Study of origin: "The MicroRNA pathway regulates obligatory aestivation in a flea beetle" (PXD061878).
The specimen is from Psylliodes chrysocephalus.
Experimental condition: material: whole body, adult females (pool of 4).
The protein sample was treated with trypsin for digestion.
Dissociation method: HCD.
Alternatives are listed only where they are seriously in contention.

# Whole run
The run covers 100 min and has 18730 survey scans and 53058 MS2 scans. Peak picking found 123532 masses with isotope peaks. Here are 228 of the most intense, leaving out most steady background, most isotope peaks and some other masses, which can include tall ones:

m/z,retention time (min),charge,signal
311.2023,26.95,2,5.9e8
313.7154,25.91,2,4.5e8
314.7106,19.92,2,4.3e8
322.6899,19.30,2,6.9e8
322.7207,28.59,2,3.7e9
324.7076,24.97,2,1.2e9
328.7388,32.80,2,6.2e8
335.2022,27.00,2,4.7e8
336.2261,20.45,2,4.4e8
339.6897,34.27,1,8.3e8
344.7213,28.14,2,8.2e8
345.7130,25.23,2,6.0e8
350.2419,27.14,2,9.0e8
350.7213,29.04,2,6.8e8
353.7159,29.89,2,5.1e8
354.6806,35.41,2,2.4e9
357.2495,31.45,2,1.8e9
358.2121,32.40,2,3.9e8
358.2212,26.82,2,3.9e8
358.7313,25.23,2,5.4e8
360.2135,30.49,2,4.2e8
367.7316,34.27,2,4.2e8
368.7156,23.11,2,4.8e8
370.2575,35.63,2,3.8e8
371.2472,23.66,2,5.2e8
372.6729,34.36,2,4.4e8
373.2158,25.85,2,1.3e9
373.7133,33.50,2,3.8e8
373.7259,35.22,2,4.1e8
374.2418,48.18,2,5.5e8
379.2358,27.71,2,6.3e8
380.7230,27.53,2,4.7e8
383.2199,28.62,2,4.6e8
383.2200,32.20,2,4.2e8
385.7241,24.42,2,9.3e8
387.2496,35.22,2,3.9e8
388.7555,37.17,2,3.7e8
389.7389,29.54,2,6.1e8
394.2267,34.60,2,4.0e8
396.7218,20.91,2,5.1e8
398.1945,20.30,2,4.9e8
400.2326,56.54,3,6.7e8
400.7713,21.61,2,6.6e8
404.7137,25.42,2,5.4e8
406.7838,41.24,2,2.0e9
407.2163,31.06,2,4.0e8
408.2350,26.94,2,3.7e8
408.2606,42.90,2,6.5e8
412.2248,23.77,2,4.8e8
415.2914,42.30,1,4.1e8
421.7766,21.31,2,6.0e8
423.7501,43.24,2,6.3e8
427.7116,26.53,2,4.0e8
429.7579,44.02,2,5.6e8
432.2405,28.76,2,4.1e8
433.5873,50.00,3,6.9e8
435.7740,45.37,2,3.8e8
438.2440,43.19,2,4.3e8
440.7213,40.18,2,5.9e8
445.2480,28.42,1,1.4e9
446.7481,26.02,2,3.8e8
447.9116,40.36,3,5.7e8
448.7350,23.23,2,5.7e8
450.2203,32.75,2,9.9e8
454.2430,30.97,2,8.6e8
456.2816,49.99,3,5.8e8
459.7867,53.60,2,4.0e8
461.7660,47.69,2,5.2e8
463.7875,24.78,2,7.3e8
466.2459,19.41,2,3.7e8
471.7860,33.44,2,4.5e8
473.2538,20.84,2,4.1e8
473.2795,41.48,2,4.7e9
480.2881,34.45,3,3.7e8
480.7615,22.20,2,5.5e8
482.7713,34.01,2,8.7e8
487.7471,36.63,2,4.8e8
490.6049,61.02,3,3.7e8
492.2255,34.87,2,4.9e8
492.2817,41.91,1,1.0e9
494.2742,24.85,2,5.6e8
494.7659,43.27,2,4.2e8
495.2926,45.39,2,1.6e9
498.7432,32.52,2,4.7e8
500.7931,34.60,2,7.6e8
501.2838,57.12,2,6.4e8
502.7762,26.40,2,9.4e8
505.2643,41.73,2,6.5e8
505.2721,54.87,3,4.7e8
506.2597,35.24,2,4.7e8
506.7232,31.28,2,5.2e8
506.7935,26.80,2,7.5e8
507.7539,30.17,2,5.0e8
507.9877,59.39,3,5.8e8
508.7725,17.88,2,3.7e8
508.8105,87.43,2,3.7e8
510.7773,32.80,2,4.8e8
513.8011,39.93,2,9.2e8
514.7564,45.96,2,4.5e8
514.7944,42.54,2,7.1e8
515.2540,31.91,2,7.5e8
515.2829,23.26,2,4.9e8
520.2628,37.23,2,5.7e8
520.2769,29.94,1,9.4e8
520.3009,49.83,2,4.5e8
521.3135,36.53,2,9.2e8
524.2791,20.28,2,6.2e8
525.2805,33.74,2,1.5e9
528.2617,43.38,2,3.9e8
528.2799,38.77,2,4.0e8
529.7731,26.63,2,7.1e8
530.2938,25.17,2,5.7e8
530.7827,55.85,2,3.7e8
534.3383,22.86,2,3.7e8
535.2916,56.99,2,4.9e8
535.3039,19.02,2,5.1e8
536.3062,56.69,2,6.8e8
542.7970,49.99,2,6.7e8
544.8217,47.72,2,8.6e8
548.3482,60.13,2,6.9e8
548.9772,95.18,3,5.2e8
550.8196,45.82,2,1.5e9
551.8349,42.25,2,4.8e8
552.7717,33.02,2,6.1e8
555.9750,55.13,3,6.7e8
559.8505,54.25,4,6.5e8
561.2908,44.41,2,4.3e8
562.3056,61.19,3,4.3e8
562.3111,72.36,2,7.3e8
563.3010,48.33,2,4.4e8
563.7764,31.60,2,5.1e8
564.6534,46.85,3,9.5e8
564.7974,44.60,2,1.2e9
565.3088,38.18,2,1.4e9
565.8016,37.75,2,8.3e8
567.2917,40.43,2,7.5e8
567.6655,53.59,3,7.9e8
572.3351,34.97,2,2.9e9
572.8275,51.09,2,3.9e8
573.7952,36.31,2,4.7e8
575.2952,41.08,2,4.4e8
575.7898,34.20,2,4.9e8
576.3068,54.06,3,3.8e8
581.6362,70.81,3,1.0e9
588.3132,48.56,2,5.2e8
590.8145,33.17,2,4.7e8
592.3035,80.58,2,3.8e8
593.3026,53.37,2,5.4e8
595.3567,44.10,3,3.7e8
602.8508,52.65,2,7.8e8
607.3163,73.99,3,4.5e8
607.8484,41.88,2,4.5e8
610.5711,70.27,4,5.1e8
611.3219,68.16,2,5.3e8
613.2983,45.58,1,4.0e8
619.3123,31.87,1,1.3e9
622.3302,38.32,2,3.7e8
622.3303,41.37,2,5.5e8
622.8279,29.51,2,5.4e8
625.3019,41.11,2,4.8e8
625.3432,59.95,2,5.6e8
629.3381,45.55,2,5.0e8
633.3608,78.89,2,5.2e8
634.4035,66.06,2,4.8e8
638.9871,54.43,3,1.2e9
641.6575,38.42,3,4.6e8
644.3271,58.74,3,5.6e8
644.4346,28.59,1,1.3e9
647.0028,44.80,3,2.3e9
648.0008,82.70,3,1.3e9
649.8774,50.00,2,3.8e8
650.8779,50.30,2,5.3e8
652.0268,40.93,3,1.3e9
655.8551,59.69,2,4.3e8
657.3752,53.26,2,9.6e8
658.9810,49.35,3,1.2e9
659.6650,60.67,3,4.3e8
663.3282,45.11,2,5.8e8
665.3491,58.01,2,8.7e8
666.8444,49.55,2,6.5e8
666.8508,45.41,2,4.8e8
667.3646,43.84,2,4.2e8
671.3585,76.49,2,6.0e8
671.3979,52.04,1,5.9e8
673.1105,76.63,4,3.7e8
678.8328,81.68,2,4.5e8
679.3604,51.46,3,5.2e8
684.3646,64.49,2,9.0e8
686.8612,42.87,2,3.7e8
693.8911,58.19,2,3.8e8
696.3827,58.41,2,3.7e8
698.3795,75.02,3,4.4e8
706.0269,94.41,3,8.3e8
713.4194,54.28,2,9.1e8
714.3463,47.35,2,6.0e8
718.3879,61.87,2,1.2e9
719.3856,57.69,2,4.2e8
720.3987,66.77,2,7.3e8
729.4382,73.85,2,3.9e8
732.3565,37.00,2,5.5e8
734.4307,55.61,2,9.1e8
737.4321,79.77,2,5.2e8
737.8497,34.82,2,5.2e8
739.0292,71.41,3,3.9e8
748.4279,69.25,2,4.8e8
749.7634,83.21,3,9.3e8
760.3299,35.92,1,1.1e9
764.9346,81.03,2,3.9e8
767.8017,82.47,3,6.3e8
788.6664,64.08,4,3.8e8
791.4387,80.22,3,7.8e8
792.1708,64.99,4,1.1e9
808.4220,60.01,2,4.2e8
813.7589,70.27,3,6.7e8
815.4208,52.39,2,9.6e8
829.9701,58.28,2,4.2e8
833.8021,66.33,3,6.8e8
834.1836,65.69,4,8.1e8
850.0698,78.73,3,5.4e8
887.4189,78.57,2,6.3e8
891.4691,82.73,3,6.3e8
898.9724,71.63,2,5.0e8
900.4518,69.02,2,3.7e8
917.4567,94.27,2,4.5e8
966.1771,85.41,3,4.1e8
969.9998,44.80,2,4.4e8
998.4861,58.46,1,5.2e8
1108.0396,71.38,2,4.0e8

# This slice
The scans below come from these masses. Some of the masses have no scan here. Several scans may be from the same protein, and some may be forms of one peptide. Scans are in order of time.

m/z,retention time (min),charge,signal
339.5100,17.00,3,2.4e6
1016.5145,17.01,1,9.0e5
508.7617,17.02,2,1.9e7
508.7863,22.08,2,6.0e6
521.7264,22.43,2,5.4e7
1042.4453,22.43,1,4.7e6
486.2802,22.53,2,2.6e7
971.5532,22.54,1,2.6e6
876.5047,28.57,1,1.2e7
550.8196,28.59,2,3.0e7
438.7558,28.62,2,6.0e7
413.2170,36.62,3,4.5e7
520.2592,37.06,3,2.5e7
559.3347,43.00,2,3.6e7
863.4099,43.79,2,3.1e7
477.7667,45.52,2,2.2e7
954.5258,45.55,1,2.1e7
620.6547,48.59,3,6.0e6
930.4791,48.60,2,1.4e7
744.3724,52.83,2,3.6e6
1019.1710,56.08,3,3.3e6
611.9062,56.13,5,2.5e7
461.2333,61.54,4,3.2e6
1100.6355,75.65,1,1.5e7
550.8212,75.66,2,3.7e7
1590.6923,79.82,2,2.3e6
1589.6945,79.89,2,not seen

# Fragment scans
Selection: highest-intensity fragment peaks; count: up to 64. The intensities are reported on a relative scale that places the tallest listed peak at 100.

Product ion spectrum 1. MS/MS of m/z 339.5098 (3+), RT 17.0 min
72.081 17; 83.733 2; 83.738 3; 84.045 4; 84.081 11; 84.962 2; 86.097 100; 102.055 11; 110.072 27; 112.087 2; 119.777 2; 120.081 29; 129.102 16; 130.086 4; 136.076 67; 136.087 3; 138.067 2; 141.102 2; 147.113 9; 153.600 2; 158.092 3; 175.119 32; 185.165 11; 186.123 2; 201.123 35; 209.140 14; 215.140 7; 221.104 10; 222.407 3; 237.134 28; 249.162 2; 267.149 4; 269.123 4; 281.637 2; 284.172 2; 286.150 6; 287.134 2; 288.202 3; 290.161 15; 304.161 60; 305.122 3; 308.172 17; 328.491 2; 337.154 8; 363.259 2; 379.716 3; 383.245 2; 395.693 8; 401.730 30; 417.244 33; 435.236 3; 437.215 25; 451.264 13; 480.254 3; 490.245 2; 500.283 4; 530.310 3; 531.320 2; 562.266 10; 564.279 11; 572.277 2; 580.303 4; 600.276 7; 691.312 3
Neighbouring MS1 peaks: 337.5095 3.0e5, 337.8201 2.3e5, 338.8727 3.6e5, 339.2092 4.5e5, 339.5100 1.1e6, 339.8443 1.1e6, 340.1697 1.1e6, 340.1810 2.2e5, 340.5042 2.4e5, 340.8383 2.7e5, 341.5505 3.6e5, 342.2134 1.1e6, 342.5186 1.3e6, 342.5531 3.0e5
Possible peptides:
1) HVAEYIER: 0.99
From: alanine transaminase (PSYICH_LOCUS15622, A0A9P0GGT7)
Marked peaks: 86.10 imm(L/I), 136.08 imm(Y), 304.16 y2, 417.24 y3, 175.12 y1, 237.13 b2, 110.07 imm(H), 437.22 b4, 72.08 imm(V), 308.17 b3, 290.16 b3-18, 209.14 a2, 102.06 imm(E), 600.28 b5, 286.15 y2-18, 580.30 y4, 84.05 imm(E-18), 158.09 y1-17, 112.09 imm(R-17), 287.13 y2-17

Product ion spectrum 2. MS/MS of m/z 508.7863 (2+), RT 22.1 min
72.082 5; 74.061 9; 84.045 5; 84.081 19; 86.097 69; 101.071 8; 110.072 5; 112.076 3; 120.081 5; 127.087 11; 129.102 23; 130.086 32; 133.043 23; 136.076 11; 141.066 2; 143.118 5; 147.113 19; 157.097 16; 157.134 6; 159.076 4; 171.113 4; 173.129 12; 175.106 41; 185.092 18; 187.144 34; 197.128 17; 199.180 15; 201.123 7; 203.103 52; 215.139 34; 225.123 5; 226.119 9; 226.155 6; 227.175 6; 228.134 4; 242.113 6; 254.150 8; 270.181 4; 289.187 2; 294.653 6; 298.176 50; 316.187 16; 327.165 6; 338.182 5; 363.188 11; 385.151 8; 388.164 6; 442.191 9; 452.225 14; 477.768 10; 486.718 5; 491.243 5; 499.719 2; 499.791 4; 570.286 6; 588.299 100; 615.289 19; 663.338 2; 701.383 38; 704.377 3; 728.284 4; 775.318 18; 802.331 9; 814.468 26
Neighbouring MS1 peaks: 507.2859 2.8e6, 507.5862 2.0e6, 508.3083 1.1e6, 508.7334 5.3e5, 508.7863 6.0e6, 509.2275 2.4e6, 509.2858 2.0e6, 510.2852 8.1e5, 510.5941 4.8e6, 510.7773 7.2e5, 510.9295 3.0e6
Possible peptides:
1) TTILPQTDK: 0.99
From: alanine transaminase (PSYICH_LOCUS15622, A0A9P0GGT7)
Marked peaks: 588.30 y5, 86.10 imm(L/I), 203.10 b2, 298.18 b3-18, 175.11 a2, 701.38 y6, 187.14 internal-TI-28, 215.14 internal-TI, 130.09 y1-17, 814.47 y7, 129.10 y1-18, 84.08 imm(K-17), 147.11 y1, 185.09 b2-18, 197.13 internal-TI-18, 316.19 b3, 199.18 internal-IL-28, 363.19 y3, 74.06 a1, 442.19 internal-PQTD, 226.12 internal-PQ, 101.07 imm(Q), 294.65 y5^2+, 327.17 internal-PQT, 570.29 y5-18, 227.18 internal-IL, 84.05 imm(Q-17), 491.24 y4

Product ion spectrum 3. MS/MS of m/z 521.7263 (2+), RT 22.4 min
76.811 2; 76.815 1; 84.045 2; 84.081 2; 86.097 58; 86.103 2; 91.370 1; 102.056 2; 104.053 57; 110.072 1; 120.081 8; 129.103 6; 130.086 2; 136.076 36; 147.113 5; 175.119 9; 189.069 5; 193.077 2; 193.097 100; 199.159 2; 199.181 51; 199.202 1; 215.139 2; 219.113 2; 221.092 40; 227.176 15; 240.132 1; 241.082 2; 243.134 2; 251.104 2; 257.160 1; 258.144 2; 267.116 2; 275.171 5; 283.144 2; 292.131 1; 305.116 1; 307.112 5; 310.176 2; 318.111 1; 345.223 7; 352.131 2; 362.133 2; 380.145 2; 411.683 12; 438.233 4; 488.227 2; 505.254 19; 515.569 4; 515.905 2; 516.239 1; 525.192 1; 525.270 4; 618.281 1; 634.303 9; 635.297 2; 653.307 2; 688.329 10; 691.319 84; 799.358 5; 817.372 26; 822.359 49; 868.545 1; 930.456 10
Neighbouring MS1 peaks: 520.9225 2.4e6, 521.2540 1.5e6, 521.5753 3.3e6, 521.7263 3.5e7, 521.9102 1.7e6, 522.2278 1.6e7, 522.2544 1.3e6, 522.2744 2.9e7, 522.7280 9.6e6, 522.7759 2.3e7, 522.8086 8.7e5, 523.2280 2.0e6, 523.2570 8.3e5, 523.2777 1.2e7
Possible peptides:
1) GYMGEC[Carbamidomethyl]GLR: 0.99
From: alanine transaminase (PSYICH_LOCUS15622, A0A9P0GGT7)
Marked peaks: 193.10 a2, 691.32 y6, 86.10 imm(L/I), 104.05 imm(M), 822.36 y7, 221.09 b2, 136.08 imm(Y), 505.25 y4, 411.68 y7^2+, 175.12 y1, 634.30 y5, 345.22 y3, 189.07 internal-MG, 102.06 imm(E), 488.23 y4-17, 352.13 b3, 84.05 imm(E-18), 318.11 internal-MGE
Likely interfering peptide: IIEYSYQK/2 at m/z 522.27, with 147.11 y1, 227.18 b2, 275.17 y2, 438.23 y3, 525.27 y4, 688.33 y5, 817.37 y6, 930.46 y7

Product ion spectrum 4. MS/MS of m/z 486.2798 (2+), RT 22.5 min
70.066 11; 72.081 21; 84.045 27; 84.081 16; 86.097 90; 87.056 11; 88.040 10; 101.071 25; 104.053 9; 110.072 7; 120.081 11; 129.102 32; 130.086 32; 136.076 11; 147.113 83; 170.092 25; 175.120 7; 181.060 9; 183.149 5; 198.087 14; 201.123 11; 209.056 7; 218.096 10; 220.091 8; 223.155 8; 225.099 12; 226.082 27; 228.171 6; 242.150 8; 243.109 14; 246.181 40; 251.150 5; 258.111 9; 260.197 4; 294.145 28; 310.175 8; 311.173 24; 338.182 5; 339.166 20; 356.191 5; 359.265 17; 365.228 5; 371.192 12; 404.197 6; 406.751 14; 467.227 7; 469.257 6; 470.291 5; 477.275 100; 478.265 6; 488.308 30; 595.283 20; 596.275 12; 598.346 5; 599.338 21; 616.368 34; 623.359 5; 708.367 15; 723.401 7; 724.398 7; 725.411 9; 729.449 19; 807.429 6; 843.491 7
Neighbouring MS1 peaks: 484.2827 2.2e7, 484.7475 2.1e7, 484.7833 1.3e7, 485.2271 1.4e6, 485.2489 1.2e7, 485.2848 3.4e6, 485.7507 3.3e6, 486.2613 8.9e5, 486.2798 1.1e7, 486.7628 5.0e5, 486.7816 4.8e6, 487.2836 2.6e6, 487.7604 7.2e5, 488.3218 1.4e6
Possible peptides:
1) QNIQEIVK: 0.99
From: alanine transaminase (PSYICH_LOCUS15622, A0A9P0GGT7)
Marked peaks: 477.28 p-18^2+, 86.10 imm(L/I), 147.11 y1, 246.18 y2, 616.37 y5, 129.10 y1-18, 130.09 y1-17, 488.31 y4, 226.08 b2-17, 84.05 imm(E-18), 101.07 a1, 599.34 y5-17, 72.08 imm(V), 595.28 b5-18, 339.17 b3-17, 729.45 y6, 359.27 y3, 84.08 imm(K-17), 708.37 b6-18, 243.11 b2, 371.19 internal-IQE, 225.10 b2-18, 87.06 imm(N), 242.15 internal-IQ, 467.23 b4-17, 843.49 y7, 228.17 y2-18, 807.43 b7-18, 356.19 b3, 365.23 y6^2+, 338.18 b3-18

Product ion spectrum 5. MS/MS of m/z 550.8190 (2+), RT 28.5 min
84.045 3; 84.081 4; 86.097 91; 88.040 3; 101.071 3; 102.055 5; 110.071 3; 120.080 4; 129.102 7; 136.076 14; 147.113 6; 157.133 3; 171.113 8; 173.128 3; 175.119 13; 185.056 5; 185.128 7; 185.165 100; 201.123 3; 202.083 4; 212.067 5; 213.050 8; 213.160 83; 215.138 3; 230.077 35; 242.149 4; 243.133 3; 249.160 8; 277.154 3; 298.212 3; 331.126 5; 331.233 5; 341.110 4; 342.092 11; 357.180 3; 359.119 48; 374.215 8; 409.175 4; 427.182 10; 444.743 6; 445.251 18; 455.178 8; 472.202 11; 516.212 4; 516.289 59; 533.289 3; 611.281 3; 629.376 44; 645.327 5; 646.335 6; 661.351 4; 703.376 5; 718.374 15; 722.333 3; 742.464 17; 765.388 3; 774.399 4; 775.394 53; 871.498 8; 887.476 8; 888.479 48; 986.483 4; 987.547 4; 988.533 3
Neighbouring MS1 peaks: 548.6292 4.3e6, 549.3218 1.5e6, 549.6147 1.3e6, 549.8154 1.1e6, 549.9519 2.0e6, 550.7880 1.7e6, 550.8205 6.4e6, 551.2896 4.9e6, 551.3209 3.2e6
Possible peptides:
1) IVIGGGASDAIK: 0.99
From: alanine transaminase (PSYICH_LOCUS15622, A0A9P0GGT7)
Marked peaks: 185.17 a2, 86.10 imm(L/I), 213.16 b2, 775.39 y9, 888.48 y10, 718.37 y8, 171.11 internal-IG, 129.10 y1-18, 185.13 internal-AI, 147.11 y1, 444.74 y10^2+, 331.23 y3, 331.13 internal-GASD, 661.35 y7, 987.55 y11, 84.08 imm(K-17), 88.04 imm(D), 157.13 internal-AI-28, 533.29 y5

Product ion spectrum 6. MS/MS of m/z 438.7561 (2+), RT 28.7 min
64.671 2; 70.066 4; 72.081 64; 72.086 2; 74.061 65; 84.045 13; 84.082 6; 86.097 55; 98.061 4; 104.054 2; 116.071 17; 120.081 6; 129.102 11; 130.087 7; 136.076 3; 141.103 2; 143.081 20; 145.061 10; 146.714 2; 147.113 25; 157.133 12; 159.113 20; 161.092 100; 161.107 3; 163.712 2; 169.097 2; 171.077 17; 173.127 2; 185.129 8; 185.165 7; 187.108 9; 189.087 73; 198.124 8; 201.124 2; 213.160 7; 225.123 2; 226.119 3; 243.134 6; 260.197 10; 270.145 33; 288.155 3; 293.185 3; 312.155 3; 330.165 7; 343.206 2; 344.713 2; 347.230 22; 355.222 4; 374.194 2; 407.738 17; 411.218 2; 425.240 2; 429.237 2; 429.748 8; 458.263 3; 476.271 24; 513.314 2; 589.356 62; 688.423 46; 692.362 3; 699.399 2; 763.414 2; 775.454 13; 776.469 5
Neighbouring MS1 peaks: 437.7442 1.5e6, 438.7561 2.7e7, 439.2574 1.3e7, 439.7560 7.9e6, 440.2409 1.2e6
Possible peptides:
1) TSVLESLK: 0.99
From: alanine transaminase (PSYICH_LOCUS15622, A0A9P0GGT7)
Marked peaks: 161.09 a2, 189.09 b2, 74.06 a1, 72.08 imm(V), 589.36 y5, 86.10 imm(L/I), 688.42 y6, 270.15 b3-18, 147.11 y1, 476.27 y4, 347.23 y3, 159.11 internal-SV-28, 171.08 b2-18, 775.45 y7, 84.05 imm(E-18), 129.10 y1-18, 260.20 y2, 187.11 internal-SV, 429.75 p-18^2+, 213.16 internal-VL, 185.17 internal-VL-28, 130.09 y1-17, 330.17 internal-LES, 243.13 internal-LE, 84.08 imm(K-17), 288.16 b3, 458.26 y4-18, 312.16 internal-LES-18, 344.71 y6^2+, 225.12 internal-LE-18, 173.13 internal-SL-28, 169.10 internal-SV-18, 201.12 internal-SL, 429.24 internal-SVLE

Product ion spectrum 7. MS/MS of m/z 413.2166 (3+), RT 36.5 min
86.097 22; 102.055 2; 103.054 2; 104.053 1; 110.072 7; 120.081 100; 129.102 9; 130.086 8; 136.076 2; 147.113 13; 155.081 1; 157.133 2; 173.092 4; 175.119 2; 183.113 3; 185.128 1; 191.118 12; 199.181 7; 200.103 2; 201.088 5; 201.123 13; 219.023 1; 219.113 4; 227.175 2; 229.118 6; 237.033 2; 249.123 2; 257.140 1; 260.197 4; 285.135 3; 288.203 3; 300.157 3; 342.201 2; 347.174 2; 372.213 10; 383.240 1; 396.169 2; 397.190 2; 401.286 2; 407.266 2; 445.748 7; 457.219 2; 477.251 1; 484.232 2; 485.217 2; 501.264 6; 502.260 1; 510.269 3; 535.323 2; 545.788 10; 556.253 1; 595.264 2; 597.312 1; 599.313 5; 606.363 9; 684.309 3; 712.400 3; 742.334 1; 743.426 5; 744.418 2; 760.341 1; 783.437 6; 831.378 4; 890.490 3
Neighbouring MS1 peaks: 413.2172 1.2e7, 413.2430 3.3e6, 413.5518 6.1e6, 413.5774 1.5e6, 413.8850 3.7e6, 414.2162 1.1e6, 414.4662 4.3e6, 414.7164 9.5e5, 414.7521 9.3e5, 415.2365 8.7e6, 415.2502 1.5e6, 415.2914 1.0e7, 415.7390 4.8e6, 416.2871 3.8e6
Possible peptides:
1) FAEFHAQFLK: 0.99
From: alanine transaminase (PSYICH_LOCUS15622, A0A9P0GGT7)
Marked peaks: 120.08 imm(F), 86.10 imm(L/I), 147.11 y1, 191.12 a2, 545.79 y9^2+, 372.21 y6^2+, 129.10 y1-18, 606.36 y5, 130.09 y1-17, 110.07 imm(H), 445.75 y7^2+, 501.26 y8-18^2+, 743.43 y6, 201.09 internal-AE, 173.09 internal-AE-28, 219.11 b2, 260.20 y2, 831.38 b7, 285.14 internal-FH, 890.49 y7, 510.27 y8^2+, 484.23 internal-FHAQ, 485.22 internal-AEFH, 407.27 y3, 347.17 internal-AQF, 102.06 imm(E), 535.32 y4, 200.10 internal-AQ, 257.14 internal-FH-28

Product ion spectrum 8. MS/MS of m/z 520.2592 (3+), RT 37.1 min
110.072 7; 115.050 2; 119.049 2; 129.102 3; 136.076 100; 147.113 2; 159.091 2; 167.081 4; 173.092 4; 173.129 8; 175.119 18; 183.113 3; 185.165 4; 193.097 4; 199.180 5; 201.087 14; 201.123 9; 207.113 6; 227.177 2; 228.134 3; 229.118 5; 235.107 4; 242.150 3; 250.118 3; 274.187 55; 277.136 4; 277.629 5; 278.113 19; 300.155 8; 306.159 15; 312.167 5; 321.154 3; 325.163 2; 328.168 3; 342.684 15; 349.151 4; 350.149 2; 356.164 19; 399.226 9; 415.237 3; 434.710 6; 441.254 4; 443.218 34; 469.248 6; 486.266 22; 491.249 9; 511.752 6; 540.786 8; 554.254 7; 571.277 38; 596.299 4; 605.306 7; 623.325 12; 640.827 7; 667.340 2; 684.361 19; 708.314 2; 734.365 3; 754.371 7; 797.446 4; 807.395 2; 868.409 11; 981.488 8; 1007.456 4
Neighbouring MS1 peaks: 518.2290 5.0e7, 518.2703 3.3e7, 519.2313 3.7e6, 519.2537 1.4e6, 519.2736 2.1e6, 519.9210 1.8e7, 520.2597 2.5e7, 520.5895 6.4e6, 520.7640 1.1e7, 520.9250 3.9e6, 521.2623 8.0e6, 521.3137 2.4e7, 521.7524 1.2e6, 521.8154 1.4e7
Possible peptides:
1) GGYAEVLNMHPDVR via the M+1 peak: 0.90
From: alanine transaminase (PSYICH_LOCUS15622, A0A9P0GGT7)
Marked peaks: 136.08 imm(Y), 274.19 y2, 486.27 y4, 278.11 b3, 175.12 y1, 201.09 internal-AE, 623.33 y5, 868.41 y7, 201.12 internal-EV-28, 491.25 y8^2+, 540.79 y9^2+, 300.16 internal-AEV, 981.49 y8, 110.07 imm(H), 754.37 y6, 605.31 y10^2+, 640.83 y11^2+, 207.11 internal-YA-28, 434.71 y7^2+, 229.12 internal-EV, 312.17 y5^2+, 235.11 internal-YA, 349.15 b4, 596.30 y10-18^2+, 173.09 internal-AE-28, 228.13 internal-LN, 321.15 a4, 250.12 a3, 115.05 b2

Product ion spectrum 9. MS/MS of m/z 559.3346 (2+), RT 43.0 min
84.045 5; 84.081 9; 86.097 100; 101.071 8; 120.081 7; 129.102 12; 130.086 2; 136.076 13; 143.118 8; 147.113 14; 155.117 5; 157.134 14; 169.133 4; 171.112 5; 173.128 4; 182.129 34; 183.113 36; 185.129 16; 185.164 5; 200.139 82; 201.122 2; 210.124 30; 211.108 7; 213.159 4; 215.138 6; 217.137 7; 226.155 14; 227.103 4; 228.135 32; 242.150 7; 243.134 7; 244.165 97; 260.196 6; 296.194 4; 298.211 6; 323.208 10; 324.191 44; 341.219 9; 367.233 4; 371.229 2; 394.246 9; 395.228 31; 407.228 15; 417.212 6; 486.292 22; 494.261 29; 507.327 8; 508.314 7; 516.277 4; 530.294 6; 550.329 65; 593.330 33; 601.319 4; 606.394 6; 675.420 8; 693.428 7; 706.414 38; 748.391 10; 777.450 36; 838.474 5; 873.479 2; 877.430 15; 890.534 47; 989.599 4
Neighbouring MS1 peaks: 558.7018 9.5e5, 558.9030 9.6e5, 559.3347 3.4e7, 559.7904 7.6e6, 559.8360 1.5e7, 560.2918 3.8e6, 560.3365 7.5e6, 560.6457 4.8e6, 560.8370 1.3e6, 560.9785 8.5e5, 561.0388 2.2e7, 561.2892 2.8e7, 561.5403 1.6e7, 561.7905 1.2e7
Possible peptides:
1) QVLALVSYPK: 0.99
From: alanine transaminase (PSYICH_LOCUS15622, A0A9P0GGT7)
Marked peaks: 86.10 imm(L/I), 244.17 y2, 200.14 a2, 550.33 p-18^2+, 890.53 y8, 324.19 b3-17, 706.41 y6, 777.45 y7, 593.33 y5, 228.14 b2, 395.23 b4-17, 210.12 b2-18, 494.26 y4, 185.13 internal-LA, 407.23 y3, 226.16 y2-18, 147.11 y1, 157.13 internal-LA-28, 136.08 imm(Y), 129.10 y1-18, 323.21 b3-18, 394.25 b4-18, 84.08 imm(K-17), 341.22 b3, 101.07 a1, 507.33 b5-18, 693.43 b7-18, 211.11 b2-17, 508.31 b5-17, 606.39 b6-18, 298.21 internal-LAL, 84.05 imm(Q-17), 185.16 internal-VL-28, 213.16 internal-VL, 989.60 y9, 371.23 internal-ALVS, 130.09 y1-17

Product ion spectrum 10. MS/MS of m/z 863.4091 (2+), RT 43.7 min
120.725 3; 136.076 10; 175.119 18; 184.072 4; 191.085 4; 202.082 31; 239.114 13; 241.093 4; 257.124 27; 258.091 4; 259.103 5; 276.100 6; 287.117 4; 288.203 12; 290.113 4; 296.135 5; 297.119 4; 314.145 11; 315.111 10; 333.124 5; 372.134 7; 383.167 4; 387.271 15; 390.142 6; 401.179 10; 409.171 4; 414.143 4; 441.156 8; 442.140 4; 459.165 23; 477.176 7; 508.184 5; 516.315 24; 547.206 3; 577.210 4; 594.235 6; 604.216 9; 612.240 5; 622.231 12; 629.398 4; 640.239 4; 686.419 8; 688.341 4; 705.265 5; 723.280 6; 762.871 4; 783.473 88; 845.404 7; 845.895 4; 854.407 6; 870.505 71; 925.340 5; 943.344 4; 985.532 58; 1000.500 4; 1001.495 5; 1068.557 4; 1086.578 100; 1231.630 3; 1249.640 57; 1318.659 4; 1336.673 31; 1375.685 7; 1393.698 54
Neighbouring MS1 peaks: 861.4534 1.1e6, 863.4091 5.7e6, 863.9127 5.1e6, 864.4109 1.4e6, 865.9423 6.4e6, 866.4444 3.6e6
Possible peptides:
1) GGSMGSYTDSPGIEVIR: 0.99
From: alanine transaminase (PSYICH_LOCUS15622, A0A9P0GGT7)
Marked peaks: 1086.58 y10, 783.47 y7, 870.51 y8, 985.53 y9, 1249.64 y11, 1393.70 y13, 202.08 b3, 1336.67 y12, 516.32 y4, 459.17 b6-18, 175.12 y1, 387.27 y3, 622.23 b7-18, 288.20 y2, 136.08 imm(Y), 315.11 b4-18, 686.42 y6, 477.18 b6, 1375.69 y13-18, 372.13 b5-18, 854.41 p-18^2+, 723.28 b8-18, 276.10 internal-GSM, 390.14 b5, 612.24 a7, 925.34 b10-18, 333.12 b4, 258.09 internal-GSM-18, 184.07 b3-18, 943.34 b10, 688.34 y13-18^2+, 1318.66 y12-18, 640.24 b7, 409.17 internal-GSYT, 762.87 y14^2+, 629.40 y5, 1231.63 y11-18

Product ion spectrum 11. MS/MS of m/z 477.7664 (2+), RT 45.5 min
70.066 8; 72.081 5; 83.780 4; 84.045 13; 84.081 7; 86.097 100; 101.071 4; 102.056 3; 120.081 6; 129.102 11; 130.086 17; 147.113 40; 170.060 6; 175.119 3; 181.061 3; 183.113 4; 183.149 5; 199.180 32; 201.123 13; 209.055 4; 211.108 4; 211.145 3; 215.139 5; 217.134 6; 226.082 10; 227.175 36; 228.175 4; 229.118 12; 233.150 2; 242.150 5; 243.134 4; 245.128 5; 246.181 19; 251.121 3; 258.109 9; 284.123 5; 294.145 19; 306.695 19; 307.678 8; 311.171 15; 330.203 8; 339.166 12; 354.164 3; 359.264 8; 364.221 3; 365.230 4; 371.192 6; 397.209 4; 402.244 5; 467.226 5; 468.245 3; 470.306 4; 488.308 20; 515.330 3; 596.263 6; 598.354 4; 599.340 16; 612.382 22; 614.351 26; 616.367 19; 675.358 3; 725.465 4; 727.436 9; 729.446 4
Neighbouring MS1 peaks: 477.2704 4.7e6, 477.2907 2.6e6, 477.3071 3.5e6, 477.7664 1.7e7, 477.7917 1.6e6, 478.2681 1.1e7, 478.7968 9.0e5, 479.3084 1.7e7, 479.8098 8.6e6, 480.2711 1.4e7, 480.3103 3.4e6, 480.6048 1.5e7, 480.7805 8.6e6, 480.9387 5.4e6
Relative to scan 4, the neutral mass is about 17.03 Da lighter. Recurring here: scan 4's y1, y2, y3, y4, y5, y6 and y6^2+. Moved by the same mass: scan 4's b2 to 226.08, b3 to 339.17.
Possible peptides:
1) [Gln->pyro-Glu]-QNIQEIVK: 0.99
From: alanine transaminase (PSYICH_LOCUS15622, A0A9P0GGT7)
Marked peaks: 86.10 imm(L/I), 147.11 y1, 488.31 y4, 246.18 y2, 616.37 y5, 130.09 y1-17, 599.34 y5-17, 311.17 a3, 84.05 a1, 339.17 b3, 129.10 y1-18, 226.08 b2, 258.11 internal-QE, 359.26 y3, 84.08 imm(K-17), 596.26 b5, 371.19 internal-IQE, 215.14 internal-EI-28, 242.15 internal-IQ, 467.23 b4, 72.08 imm(V), 101.07 imm(Q), 243.13 internal-EI, 598.35 y5-18, 209.06 b2-17, 729.45 y6, 365.23 y6^2+, 102.06 imm(E)
Likely interfering peptide: EVLPLLNR/2 at m/z 477.29, with 175.12 y1, 229.12 b2, 402.24 y3, 515.33 y4, 612.38 y5, 725.47 y6

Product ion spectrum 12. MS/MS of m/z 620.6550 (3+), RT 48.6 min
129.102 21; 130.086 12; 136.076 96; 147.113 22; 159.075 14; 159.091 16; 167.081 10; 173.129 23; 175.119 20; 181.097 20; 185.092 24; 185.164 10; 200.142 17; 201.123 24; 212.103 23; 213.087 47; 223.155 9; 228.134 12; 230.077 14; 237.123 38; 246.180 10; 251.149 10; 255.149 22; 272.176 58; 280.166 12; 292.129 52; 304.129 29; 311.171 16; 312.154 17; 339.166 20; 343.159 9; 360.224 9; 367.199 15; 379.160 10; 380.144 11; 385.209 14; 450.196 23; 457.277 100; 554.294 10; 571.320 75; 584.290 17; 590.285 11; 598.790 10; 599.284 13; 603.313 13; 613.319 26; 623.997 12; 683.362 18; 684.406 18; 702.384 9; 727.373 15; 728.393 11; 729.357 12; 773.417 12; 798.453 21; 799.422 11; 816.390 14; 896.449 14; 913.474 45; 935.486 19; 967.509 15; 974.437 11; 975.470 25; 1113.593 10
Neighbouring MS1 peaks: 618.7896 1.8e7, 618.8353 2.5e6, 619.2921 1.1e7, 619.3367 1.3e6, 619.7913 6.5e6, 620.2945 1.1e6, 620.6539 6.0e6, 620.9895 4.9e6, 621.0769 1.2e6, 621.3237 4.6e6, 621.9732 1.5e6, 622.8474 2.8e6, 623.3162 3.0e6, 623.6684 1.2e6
Possible peptides:
1) ASYQPSLSIDNINPNVK: 0.99
From: alanine transaminase (PSYICH_LOCUS15622, A0A9P0GGT7)
Marked peaks: 457.28 y4, 136.08 imm(Y), 571.32 y5, 913.47 y8, 304.13 b3-18, 613.32 internal-PSLSID, 450.20 b4, 147.11 y1, 798.45 y7, 129.10 y1-18, 684.41 y6, 311.17 internal-PNV, 159.08 b2, 385.21 internal-PSLS, 896.45 y8-17, 816.39 b8-18, 130.09 y1-17, 729.36 b7-18, 1113.59 y10, 554.29 y5-17, 379.16 internal-SYQ, 246.18 y2, 360.22 y3, 343.16 internal-IDN

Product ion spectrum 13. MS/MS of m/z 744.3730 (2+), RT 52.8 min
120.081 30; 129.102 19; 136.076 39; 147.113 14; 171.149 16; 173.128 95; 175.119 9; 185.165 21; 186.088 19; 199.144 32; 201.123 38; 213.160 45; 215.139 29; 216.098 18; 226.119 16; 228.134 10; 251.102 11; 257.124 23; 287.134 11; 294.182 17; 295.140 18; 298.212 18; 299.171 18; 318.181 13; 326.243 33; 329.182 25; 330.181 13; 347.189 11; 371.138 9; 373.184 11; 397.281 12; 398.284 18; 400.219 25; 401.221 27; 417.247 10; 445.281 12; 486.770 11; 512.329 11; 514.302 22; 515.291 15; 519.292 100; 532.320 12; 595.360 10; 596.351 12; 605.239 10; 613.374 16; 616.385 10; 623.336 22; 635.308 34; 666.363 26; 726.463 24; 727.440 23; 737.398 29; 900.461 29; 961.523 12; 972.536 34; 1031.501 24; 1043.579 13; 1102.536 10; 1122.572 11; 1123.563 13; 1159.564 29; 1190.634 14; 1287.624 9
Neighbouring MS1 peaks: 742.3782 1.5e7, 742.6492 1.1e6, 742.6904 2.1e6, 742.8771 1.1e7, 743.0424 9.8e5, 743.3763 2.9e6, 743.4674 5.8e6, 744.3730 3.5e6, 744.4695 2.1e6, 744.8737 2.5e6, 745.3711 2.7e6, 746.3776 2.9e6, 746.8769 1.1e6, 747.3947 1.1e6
Possible peptides:
1) TVQGAMYAFPQFK: 0.99
From: alanine transaminase (PSYICH_LOCUS15622, A0A9P0GGT7)
Marked peaks: 519.29 y4, 173.13 a2, 136.08 imm(Y), 201.12 b2, 120.08 imm(F), 900.46 y7, 1159.56 y10, 737.40 y6, 666.36 y5, 329.18 b3, 1031.50 y8, 257.12 internal-QGA, 129.10 y1-18, 294.18 y2, 147.11 y1, 373.18 internal-FPQ, 1102.54 y9, 1287.62 y11

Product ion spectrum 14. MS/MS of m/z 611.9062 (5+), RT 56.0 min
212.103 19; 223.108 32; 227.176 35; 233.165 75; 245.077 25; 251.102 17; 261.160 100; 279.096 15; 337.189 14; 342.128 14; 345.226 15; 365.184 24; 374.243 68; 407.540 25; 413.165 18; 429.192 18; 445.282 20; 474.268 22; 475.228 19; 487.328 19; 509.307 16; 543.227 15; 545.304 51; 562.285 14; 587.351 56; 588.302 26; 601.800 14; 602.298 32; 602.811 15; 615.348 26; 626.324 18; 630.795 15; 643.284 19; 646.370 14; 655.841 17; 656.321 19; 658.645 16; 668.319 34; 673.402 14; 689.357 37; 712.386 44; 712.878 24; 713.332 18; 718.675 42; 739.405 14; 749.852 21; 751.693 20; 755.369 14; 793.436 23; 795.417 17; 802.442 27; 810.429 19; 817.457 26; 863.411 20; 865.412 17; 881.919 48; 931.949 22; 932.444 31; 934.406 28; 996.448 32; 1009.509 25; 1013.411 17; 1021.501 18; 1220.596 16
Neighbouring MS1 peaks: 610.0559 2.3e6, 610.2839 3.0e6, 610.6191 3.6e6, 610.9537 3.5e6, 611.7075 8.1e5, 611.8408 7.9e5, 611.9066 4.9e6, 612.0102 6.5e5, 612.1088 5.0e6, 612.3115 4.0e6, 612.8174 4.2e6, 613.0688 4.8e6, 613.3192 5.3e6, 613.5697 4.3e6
Possible peptides:
1) LFILADEVYQHNIYDPNSEFHSFKK via the M+1 peak: 0.98
From: alanine transaminase (PSYICH_LOCUS15622, A0A9P0GGT7)
Marked peaks: 261.16 b2, 233.17 a2, 374.24 b3, 718.68 y17^3+, 668.32 y11^2+, 602.30 y10-17^2+, 932.44 y15^2+ 13C, 802.44 b7, 1009.51 y8, 407.54 y10^3+, 793.44 y6, 931.95 y15^2+, 749.85 y12^2+, 751.69 y18^3+, 445.28 internal-FILA, 863.41 y14^2+, 487.33 b4, 1220.60 y10, 509.31 y4, 543.23 internal-YQHN, 601.80 y10-18^2+, 673.40 b6, 562.29 y9^2+, 646.37 y5

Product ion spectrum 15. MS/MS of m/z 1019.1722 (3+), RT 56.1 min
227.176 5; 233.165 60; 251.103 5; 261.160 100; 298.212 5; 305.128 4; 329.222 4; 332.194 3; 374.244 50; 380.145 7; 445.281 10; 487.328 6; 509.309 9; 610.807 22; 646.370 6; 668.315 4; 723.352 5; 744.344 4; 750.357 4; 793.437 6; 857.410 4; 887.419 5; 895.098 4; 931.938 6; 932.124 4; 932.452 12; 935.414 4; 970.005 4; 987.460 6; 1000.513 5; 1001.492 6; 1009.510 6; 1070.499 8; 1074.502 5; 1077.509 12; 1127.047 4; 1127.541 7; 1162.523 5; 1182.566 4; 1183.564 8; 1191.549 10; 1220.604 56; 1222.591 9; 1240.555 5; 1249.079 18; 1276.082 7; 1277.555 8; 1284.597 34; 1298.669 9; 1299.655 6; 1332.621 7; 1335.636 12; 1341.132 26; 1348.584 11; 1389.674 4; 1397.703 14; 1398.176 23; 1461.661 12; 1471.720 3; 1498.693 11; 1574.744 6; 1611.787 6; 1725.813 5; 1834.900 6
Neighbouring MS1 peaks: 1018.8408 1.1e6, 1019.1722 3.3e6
Possible peptides:
1) LFILADEVYQHNIYDPNSEFHSFKK via the M+1 peak: 0.99
From: alanine transaminase (PSYICH_LOCUS15622, A0A9P0GGT7)
Marked peaks: 261.16 b2, 233.17 a2, 1220.60 y10, 374.24 b3, 1284.60 y21^2+, 1341.13 y22^2+, 610.81 y10^2+, 1249.08 y20^2+, 1335.64 y11, 1077.51 y17^2+, 932.45 y23^3+ 13C, 1498.69 y12, 445.28 internal-FILA, 1191.55 y19^2+, 509.31 y4, 1127.54 y18^2+ 13C, 1276.08 y21-17^2+, 1332.62 y22-17^2+, 487.33 b4, 931.94 y15^2+, 1611.79 y13, 793.44 y6, 646.37 y5, 1009.51 y8, 1834.90 b15, 987.46 y16-17^2+, 1725.81 y14, 227.18 internal-IL, 1240.56 y20-17^2+, 298.21 internal-ILA, 1182.57 y19-18^2+, 1127.05 y18^2+, 932.12 y23^3+, 668.32 y11^2+

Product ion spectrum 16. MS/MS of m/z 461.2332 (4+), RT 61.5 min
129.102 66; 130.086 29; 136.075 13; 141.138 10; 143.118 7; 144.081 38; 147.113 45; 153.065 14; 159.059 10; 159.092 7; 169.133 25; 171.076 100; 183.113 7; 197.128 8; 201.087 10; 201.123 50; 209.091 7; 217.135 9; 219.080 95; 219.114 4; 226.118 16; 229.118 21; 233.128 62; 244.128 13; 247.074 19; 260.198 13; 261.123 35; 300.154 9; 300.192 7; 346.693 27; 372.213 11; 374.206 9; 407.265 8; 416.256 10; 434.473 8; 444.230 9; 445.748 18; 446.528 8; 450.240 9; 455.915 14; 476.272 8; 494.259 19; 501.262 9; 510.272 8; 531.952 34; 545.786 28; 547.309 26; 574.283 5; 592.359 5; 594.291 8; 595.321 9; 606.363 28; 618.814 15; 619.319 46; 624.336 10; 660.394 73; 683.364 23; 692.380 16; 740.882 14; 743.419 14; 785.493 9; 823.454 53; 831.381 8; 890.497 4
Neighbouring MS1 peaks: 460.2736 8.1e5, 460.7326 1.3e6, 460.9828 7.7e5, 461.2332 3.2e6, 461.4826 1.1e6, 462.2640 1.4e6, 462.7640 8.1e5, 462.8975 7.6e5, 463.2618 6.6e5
Possible peptides:
1) DMLDKFAEFHAQFLK via the M+2 peak: 0.99
From: alanine transaminase (PSYICH_LOCUS15622, A0A9P0GGT7)
Marked peaks: 219.08 a2, 129.10 y1-18, 619.32 y10^2+, 147.11 y1, 531.95 y13^3+, 130.09 y1-17, 545.79 y9^2+, 606.36 y5, 683.36 y11^2+, 494.26 y12^3+, 247.07 b2, 445.75 y7^2+, 740.88 y12^2+, 743.42 y6, 455.92 y11^3+, 260.20 y2, 372.21 y6^2+, 501.26 y8-18^2+, 510.27 y8^2+, 407.27 y3, 890.50 y7

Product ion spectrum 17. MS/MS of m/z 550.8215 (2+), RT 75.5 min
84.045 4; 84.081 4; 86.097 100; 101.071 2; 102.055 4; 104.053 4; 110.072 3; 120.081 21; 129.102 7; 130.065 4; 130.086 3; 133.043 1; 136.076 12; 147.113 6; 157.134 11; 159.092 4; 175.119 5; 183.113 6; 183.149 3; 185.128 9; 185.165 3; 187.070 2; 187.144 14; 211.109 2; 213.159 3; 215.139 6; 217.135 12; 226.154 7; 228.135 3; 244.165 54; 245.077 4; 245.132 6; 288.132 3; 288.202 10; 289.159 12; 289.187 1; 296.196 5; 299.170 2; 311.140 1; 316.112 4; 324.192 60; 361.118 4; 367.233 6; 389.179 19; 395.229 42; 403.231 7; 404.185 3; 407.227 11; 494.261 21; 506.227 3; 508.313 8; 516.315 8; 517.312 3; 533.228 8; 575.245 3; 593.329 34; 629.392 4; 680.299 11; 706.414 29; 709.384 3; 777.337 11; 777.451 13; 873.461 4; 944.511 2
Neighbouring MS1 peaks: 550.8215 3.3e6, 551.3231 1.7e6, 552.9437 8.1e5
Relative to scan 9, this peptide measures about 17.03 Da lighter. Recurring here: scan 9's y1, y2, y3, y4, y5, y6 and y7. Moved by the same mass: scan 9's b2 to 211.11, b3 to 324.19.
Possible peptides:
1) [Gln->pyro-Glu]-QVLALVSYPK: 0.99
From: alanine transaminase (PSYICH_LOCUS15622, A0A9P0GGT7)
Marked peaks: 86.10 imm(L/I), 324.19 b3, 244.17 y2, 395.23 b4, 593.33 y5, 706.41 y6, 494.26 y4, 777.45 y7, 136.08 imm(Y), 407.23 y3, 157.13 internal-LA-28, 185.13 internal-LA, 508.31 b5, 226.15 y2-18, 129.10 y1-18, 183.11 a2, 147.11 y1, 367.23 a4, 296.20 a3, 84.08 imm(K-17), 84.05 a1, 185.17 internal-VL-28, 213.16 internal-VL, 130.09 y1-17, 211.11 b2, 101.07 imm(Q)

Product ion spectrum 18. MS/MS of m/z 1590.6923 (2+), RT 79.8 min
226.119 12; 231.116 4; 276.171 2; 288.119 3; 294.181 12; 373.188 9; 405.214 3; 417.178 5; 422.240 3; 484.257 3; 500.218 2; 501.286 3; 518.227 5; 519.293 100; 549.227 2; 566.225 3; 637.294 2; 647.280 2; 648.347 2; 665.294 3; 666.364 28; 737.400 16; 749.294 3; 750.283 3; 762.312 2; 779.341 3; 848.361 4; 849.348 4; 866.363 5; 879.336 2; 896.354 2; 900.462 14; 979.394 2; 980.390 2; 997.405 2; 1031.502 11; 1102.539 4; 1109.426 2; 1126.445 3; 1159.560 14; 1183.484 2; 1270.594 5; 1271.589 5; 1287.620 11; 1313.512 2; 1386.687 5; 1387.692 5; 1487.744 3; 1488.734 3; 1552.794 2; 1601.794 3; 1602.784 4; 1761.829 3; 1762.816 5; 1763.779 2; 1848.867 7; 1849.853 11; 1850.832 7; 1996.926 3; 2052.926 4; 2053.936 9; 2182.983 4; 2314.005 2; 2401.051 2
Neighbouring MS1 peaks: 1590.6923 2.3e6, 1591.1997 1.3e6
Possible peptides:
1) MVADTFNSMEGFSC[Carbamidomethyl]N[Deamidated]TVQGAMYAFPQFK via the M+1 peak: 0.60
2) MVADTFNSMEGFSC[Carbamidomethyl]NTVQGAMYAFPQFK via the M+2 peak: 0.25
The extra dalton could be deamidation or an isotope peak.
From: alanine transaminase (PSYICH_LOCUS15622, A0A9P0GGT7)
Marked peaks under the best match: 519.29 y4, 666.36 y5, 737.40 y6, 900.46 y7, 1159.56 y10, 294.18 y2, 226.12 internal-PQ, 1031.50 y8, 1287.62 y11, 1849.85 y16, 2053.94 y18, 373.19 internal-FPQ, 417.18 b4, 1387.69 y12 13C, 1271.59 y11-17 13C, 1270.59 y11-17, 1762.82 y15, 866.36 b8, 518.23 b5, 1386.69 y12, 2182.98 y19, 1602.78 y14, 231.12 b2, 1102.54 y9, 848.36 b8-18, 849.35 b8-17, 422.24 y3, 665.29 b6, 779.34 b7, 1996.93 y17, 501.29 y4-18, 1487.74 y13, 405.21 y3-17, 288.12 internal-ADT, 1126.45 b10, 1109.43 b10-17, 500.22 b5-18, 647.28 b6-18, 1183.48 b11, 980.39 b9-17, 1313.51 b12-17, 979.39 b9-18, 2401.05 y21, 2314.01 y20, 762.31 b7-17, 276.17 y2-18, 997.41 b9

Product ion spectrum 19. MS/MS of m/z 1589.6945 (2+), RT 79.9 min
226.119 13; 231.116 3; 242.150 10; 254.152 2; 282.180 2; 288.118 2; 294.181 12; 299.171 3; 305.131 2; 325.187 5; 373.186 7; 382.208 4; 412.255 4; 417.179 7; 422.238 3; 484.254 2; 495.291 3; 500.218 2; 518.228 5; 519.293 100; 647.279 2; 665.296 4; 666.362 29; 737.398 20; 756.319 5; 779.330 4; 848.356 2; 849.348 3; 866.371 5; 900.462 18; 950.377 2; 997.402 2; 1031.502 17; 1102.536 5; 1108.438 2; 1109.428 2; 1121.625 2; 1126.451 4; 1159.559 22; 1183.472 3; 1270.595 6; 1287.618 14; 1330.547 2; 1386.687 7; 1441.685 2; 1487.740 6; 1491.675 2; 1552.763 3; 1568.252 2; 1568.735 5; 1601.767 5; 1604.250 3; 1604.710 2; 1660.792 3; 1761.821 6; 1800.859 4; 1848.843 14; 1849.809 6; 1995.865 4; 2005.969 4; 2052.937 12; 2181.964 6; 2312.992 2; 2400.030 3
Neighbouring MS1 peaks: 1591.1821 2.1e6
Against scan 13, this peptide measures about 1690.64 Da heavier. Recurring here: that scan's y4, y5, y6, y7, y8, y9, y10 and y11.
Possible peptides:
1) MVADTFNSMEGFSC[Carbamidomethyl]NTVQGAMYAFPQFK: 0.99
From: alanine transaminase (PSYICH_LOCUS15622, A0A9P0GGT7)
Marked peaks: 519.29 y4, 666.36 y5, 1159.56 y10, 737.40 y6, 900.46 y7, 1031.50 y8, 1848.84 y16, 1287.62 y11, 226.12 internal-PQ, 2052.94 y18, 294.18 y2, 373.19 internal-FPQ, 1386.69 y12, 417.18 b4, 1270.60 y11-17, 1487.74 y13, 2181.96 y19, 1761.82 y15, 1102.54 y9, 518.23 b5, 1601.77 y14, 866.37 b8, 665.30 b6, 779.33 b7, 1126.45 b10, 422.24 y3, 2400.03 y21, 849.35 b8-17, 1183.47 b11, 231.12 b2, 647.28 b6-18, 500.22 b5-18, 288.12 internal-ADT, 848.36 b8-18, 1108.44 b10-18, 2312.99 y20, 1330.55 b12, 1109.43 b10-17, 997.40 b9

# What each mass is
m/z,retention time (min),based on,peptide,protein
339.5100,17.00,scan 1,HVAEYIER,alanine transaminase (A0A9P0GGT7)
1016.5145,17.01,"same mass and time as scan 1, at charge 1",HVAEYIER,alanine transaminase (A0A9P0GGT7)
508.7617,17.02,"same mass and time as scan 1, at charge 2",HVAEYIER,alanine transaminase (A0A9P0GGT7)
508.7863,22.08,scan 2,TTILPQTDK,alanine transaminase (A0A9P0GGT7)
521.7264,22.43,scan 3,GYMGEC[Carbamidomethyl]GLR,alanine transaminase (A0A9P0GGT7)
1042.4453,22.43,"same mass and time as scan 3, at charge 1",GYMGEC[Carbamidomethyl]GLR,alanine transaminase (A0A9P0GGT7)
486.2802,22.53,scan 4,QNIQEIVK,alanine transaminase (A0A9P0GGT7)
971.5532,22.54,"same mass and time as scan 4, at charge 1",QNIQEIVK,alanine transaminase (A0A9P0GGT7)
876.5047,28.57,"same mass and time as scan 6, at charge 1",TSVLESLK,alanine transaminase (A0A9P0GGT7)
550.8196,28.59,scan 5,IVIGGGASDAIK,alanine transaminase (A0A9P0GGT7)
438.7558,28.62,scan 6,TSVLESLK,alanine transaminase (A0A9P0GGT7)
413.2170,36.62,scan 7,FAEFHAQFLK,alanine transaminase (A0A9P0GGT7)
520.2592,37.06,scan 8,GGYAEVLNMHPDVR via the M+1 peak,alanine transaminase (A0A9P0GGT7)
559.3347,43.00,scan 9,QVLALVSYPK,alanine transaminase (A0A9P0GGT7)
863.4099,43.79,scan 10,GGSMGSYTDSPGIEVIR,alanine transaminase (A0A9P0GGT7)
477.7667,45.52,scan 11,[Gln->pyro-Glu]-QNIQEIVK,alanine transaminase (A0A9P0GGT7)
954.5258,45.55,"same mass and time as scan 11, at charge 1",[Gln->pyro-Glu]-QNIQEIVK,alanine transaminase (A0A9P0GGT7)
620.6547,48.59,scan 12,ASYQPSLSIDNINPNVK,alanine transaminase (A0A9P0GGT7)
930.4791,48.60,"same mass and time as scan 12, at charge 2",ASYQPSLSIDNINPNVK,alanine transaminase (A0A9P0GGT7)
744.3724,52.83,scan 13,TVQGAMYAFPQFK,alanine transaminase (A0A9P0GGT7)
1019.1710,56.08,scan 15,LFILADEVYQHNIYDPNSEFHSFKK via the M+1 peak,alanine transaminase (A0A9P0GGT7)
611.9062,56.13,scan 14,LFILADEVYQHNIYDPNSEFHSFKK via the M+1 peak,alanine transaminase (A0A9P0GGT7)
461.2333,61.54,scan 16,DMLDKFAEFHAQFLK via the M+2 peak,alanine transaminase (A0A9P0GGT7)
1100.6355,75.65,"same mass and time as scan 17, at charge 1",[Gln->pyro-Glu]-QVLALVSYPK,alanine transaminase (A0A9P0GGT7)
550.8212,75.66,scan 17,[Gln->pyro-Glu]-QVLALVSYPK,alanine transaminase (A0A9P0GGT7)
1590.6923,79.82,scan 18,MVADTFNSMEGFSC[Carbamidomethyl]N[Deamidated]TVQGAMYAFPQFK via the M+1 peak (uncertain),alanine transaminase (A0A9P0GGT7)
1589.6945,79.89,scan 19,MVADTFNSMEGFSC[Carbamidomethyl]NTVQGAMYAFPQFK,alanine transaminase (A0A9P0GGT7)

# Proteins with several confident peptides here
- Scans 1, 2, 3, 4, 5, 6, 7, 8, 9, 10, 11, 12, 13, 14, 15, 16, 17, 18 and 19: 15 peptides of alanine transaminase (PSYICH_LOCUS15622, A0A9P0GGT7). These scans cover residues 46-62, 115-124, 148-164, 166-173, 184-195, 283-290, 297-321, 344-366, 409-416, 421-448, 497-505 and 508-522 of its 525 residues.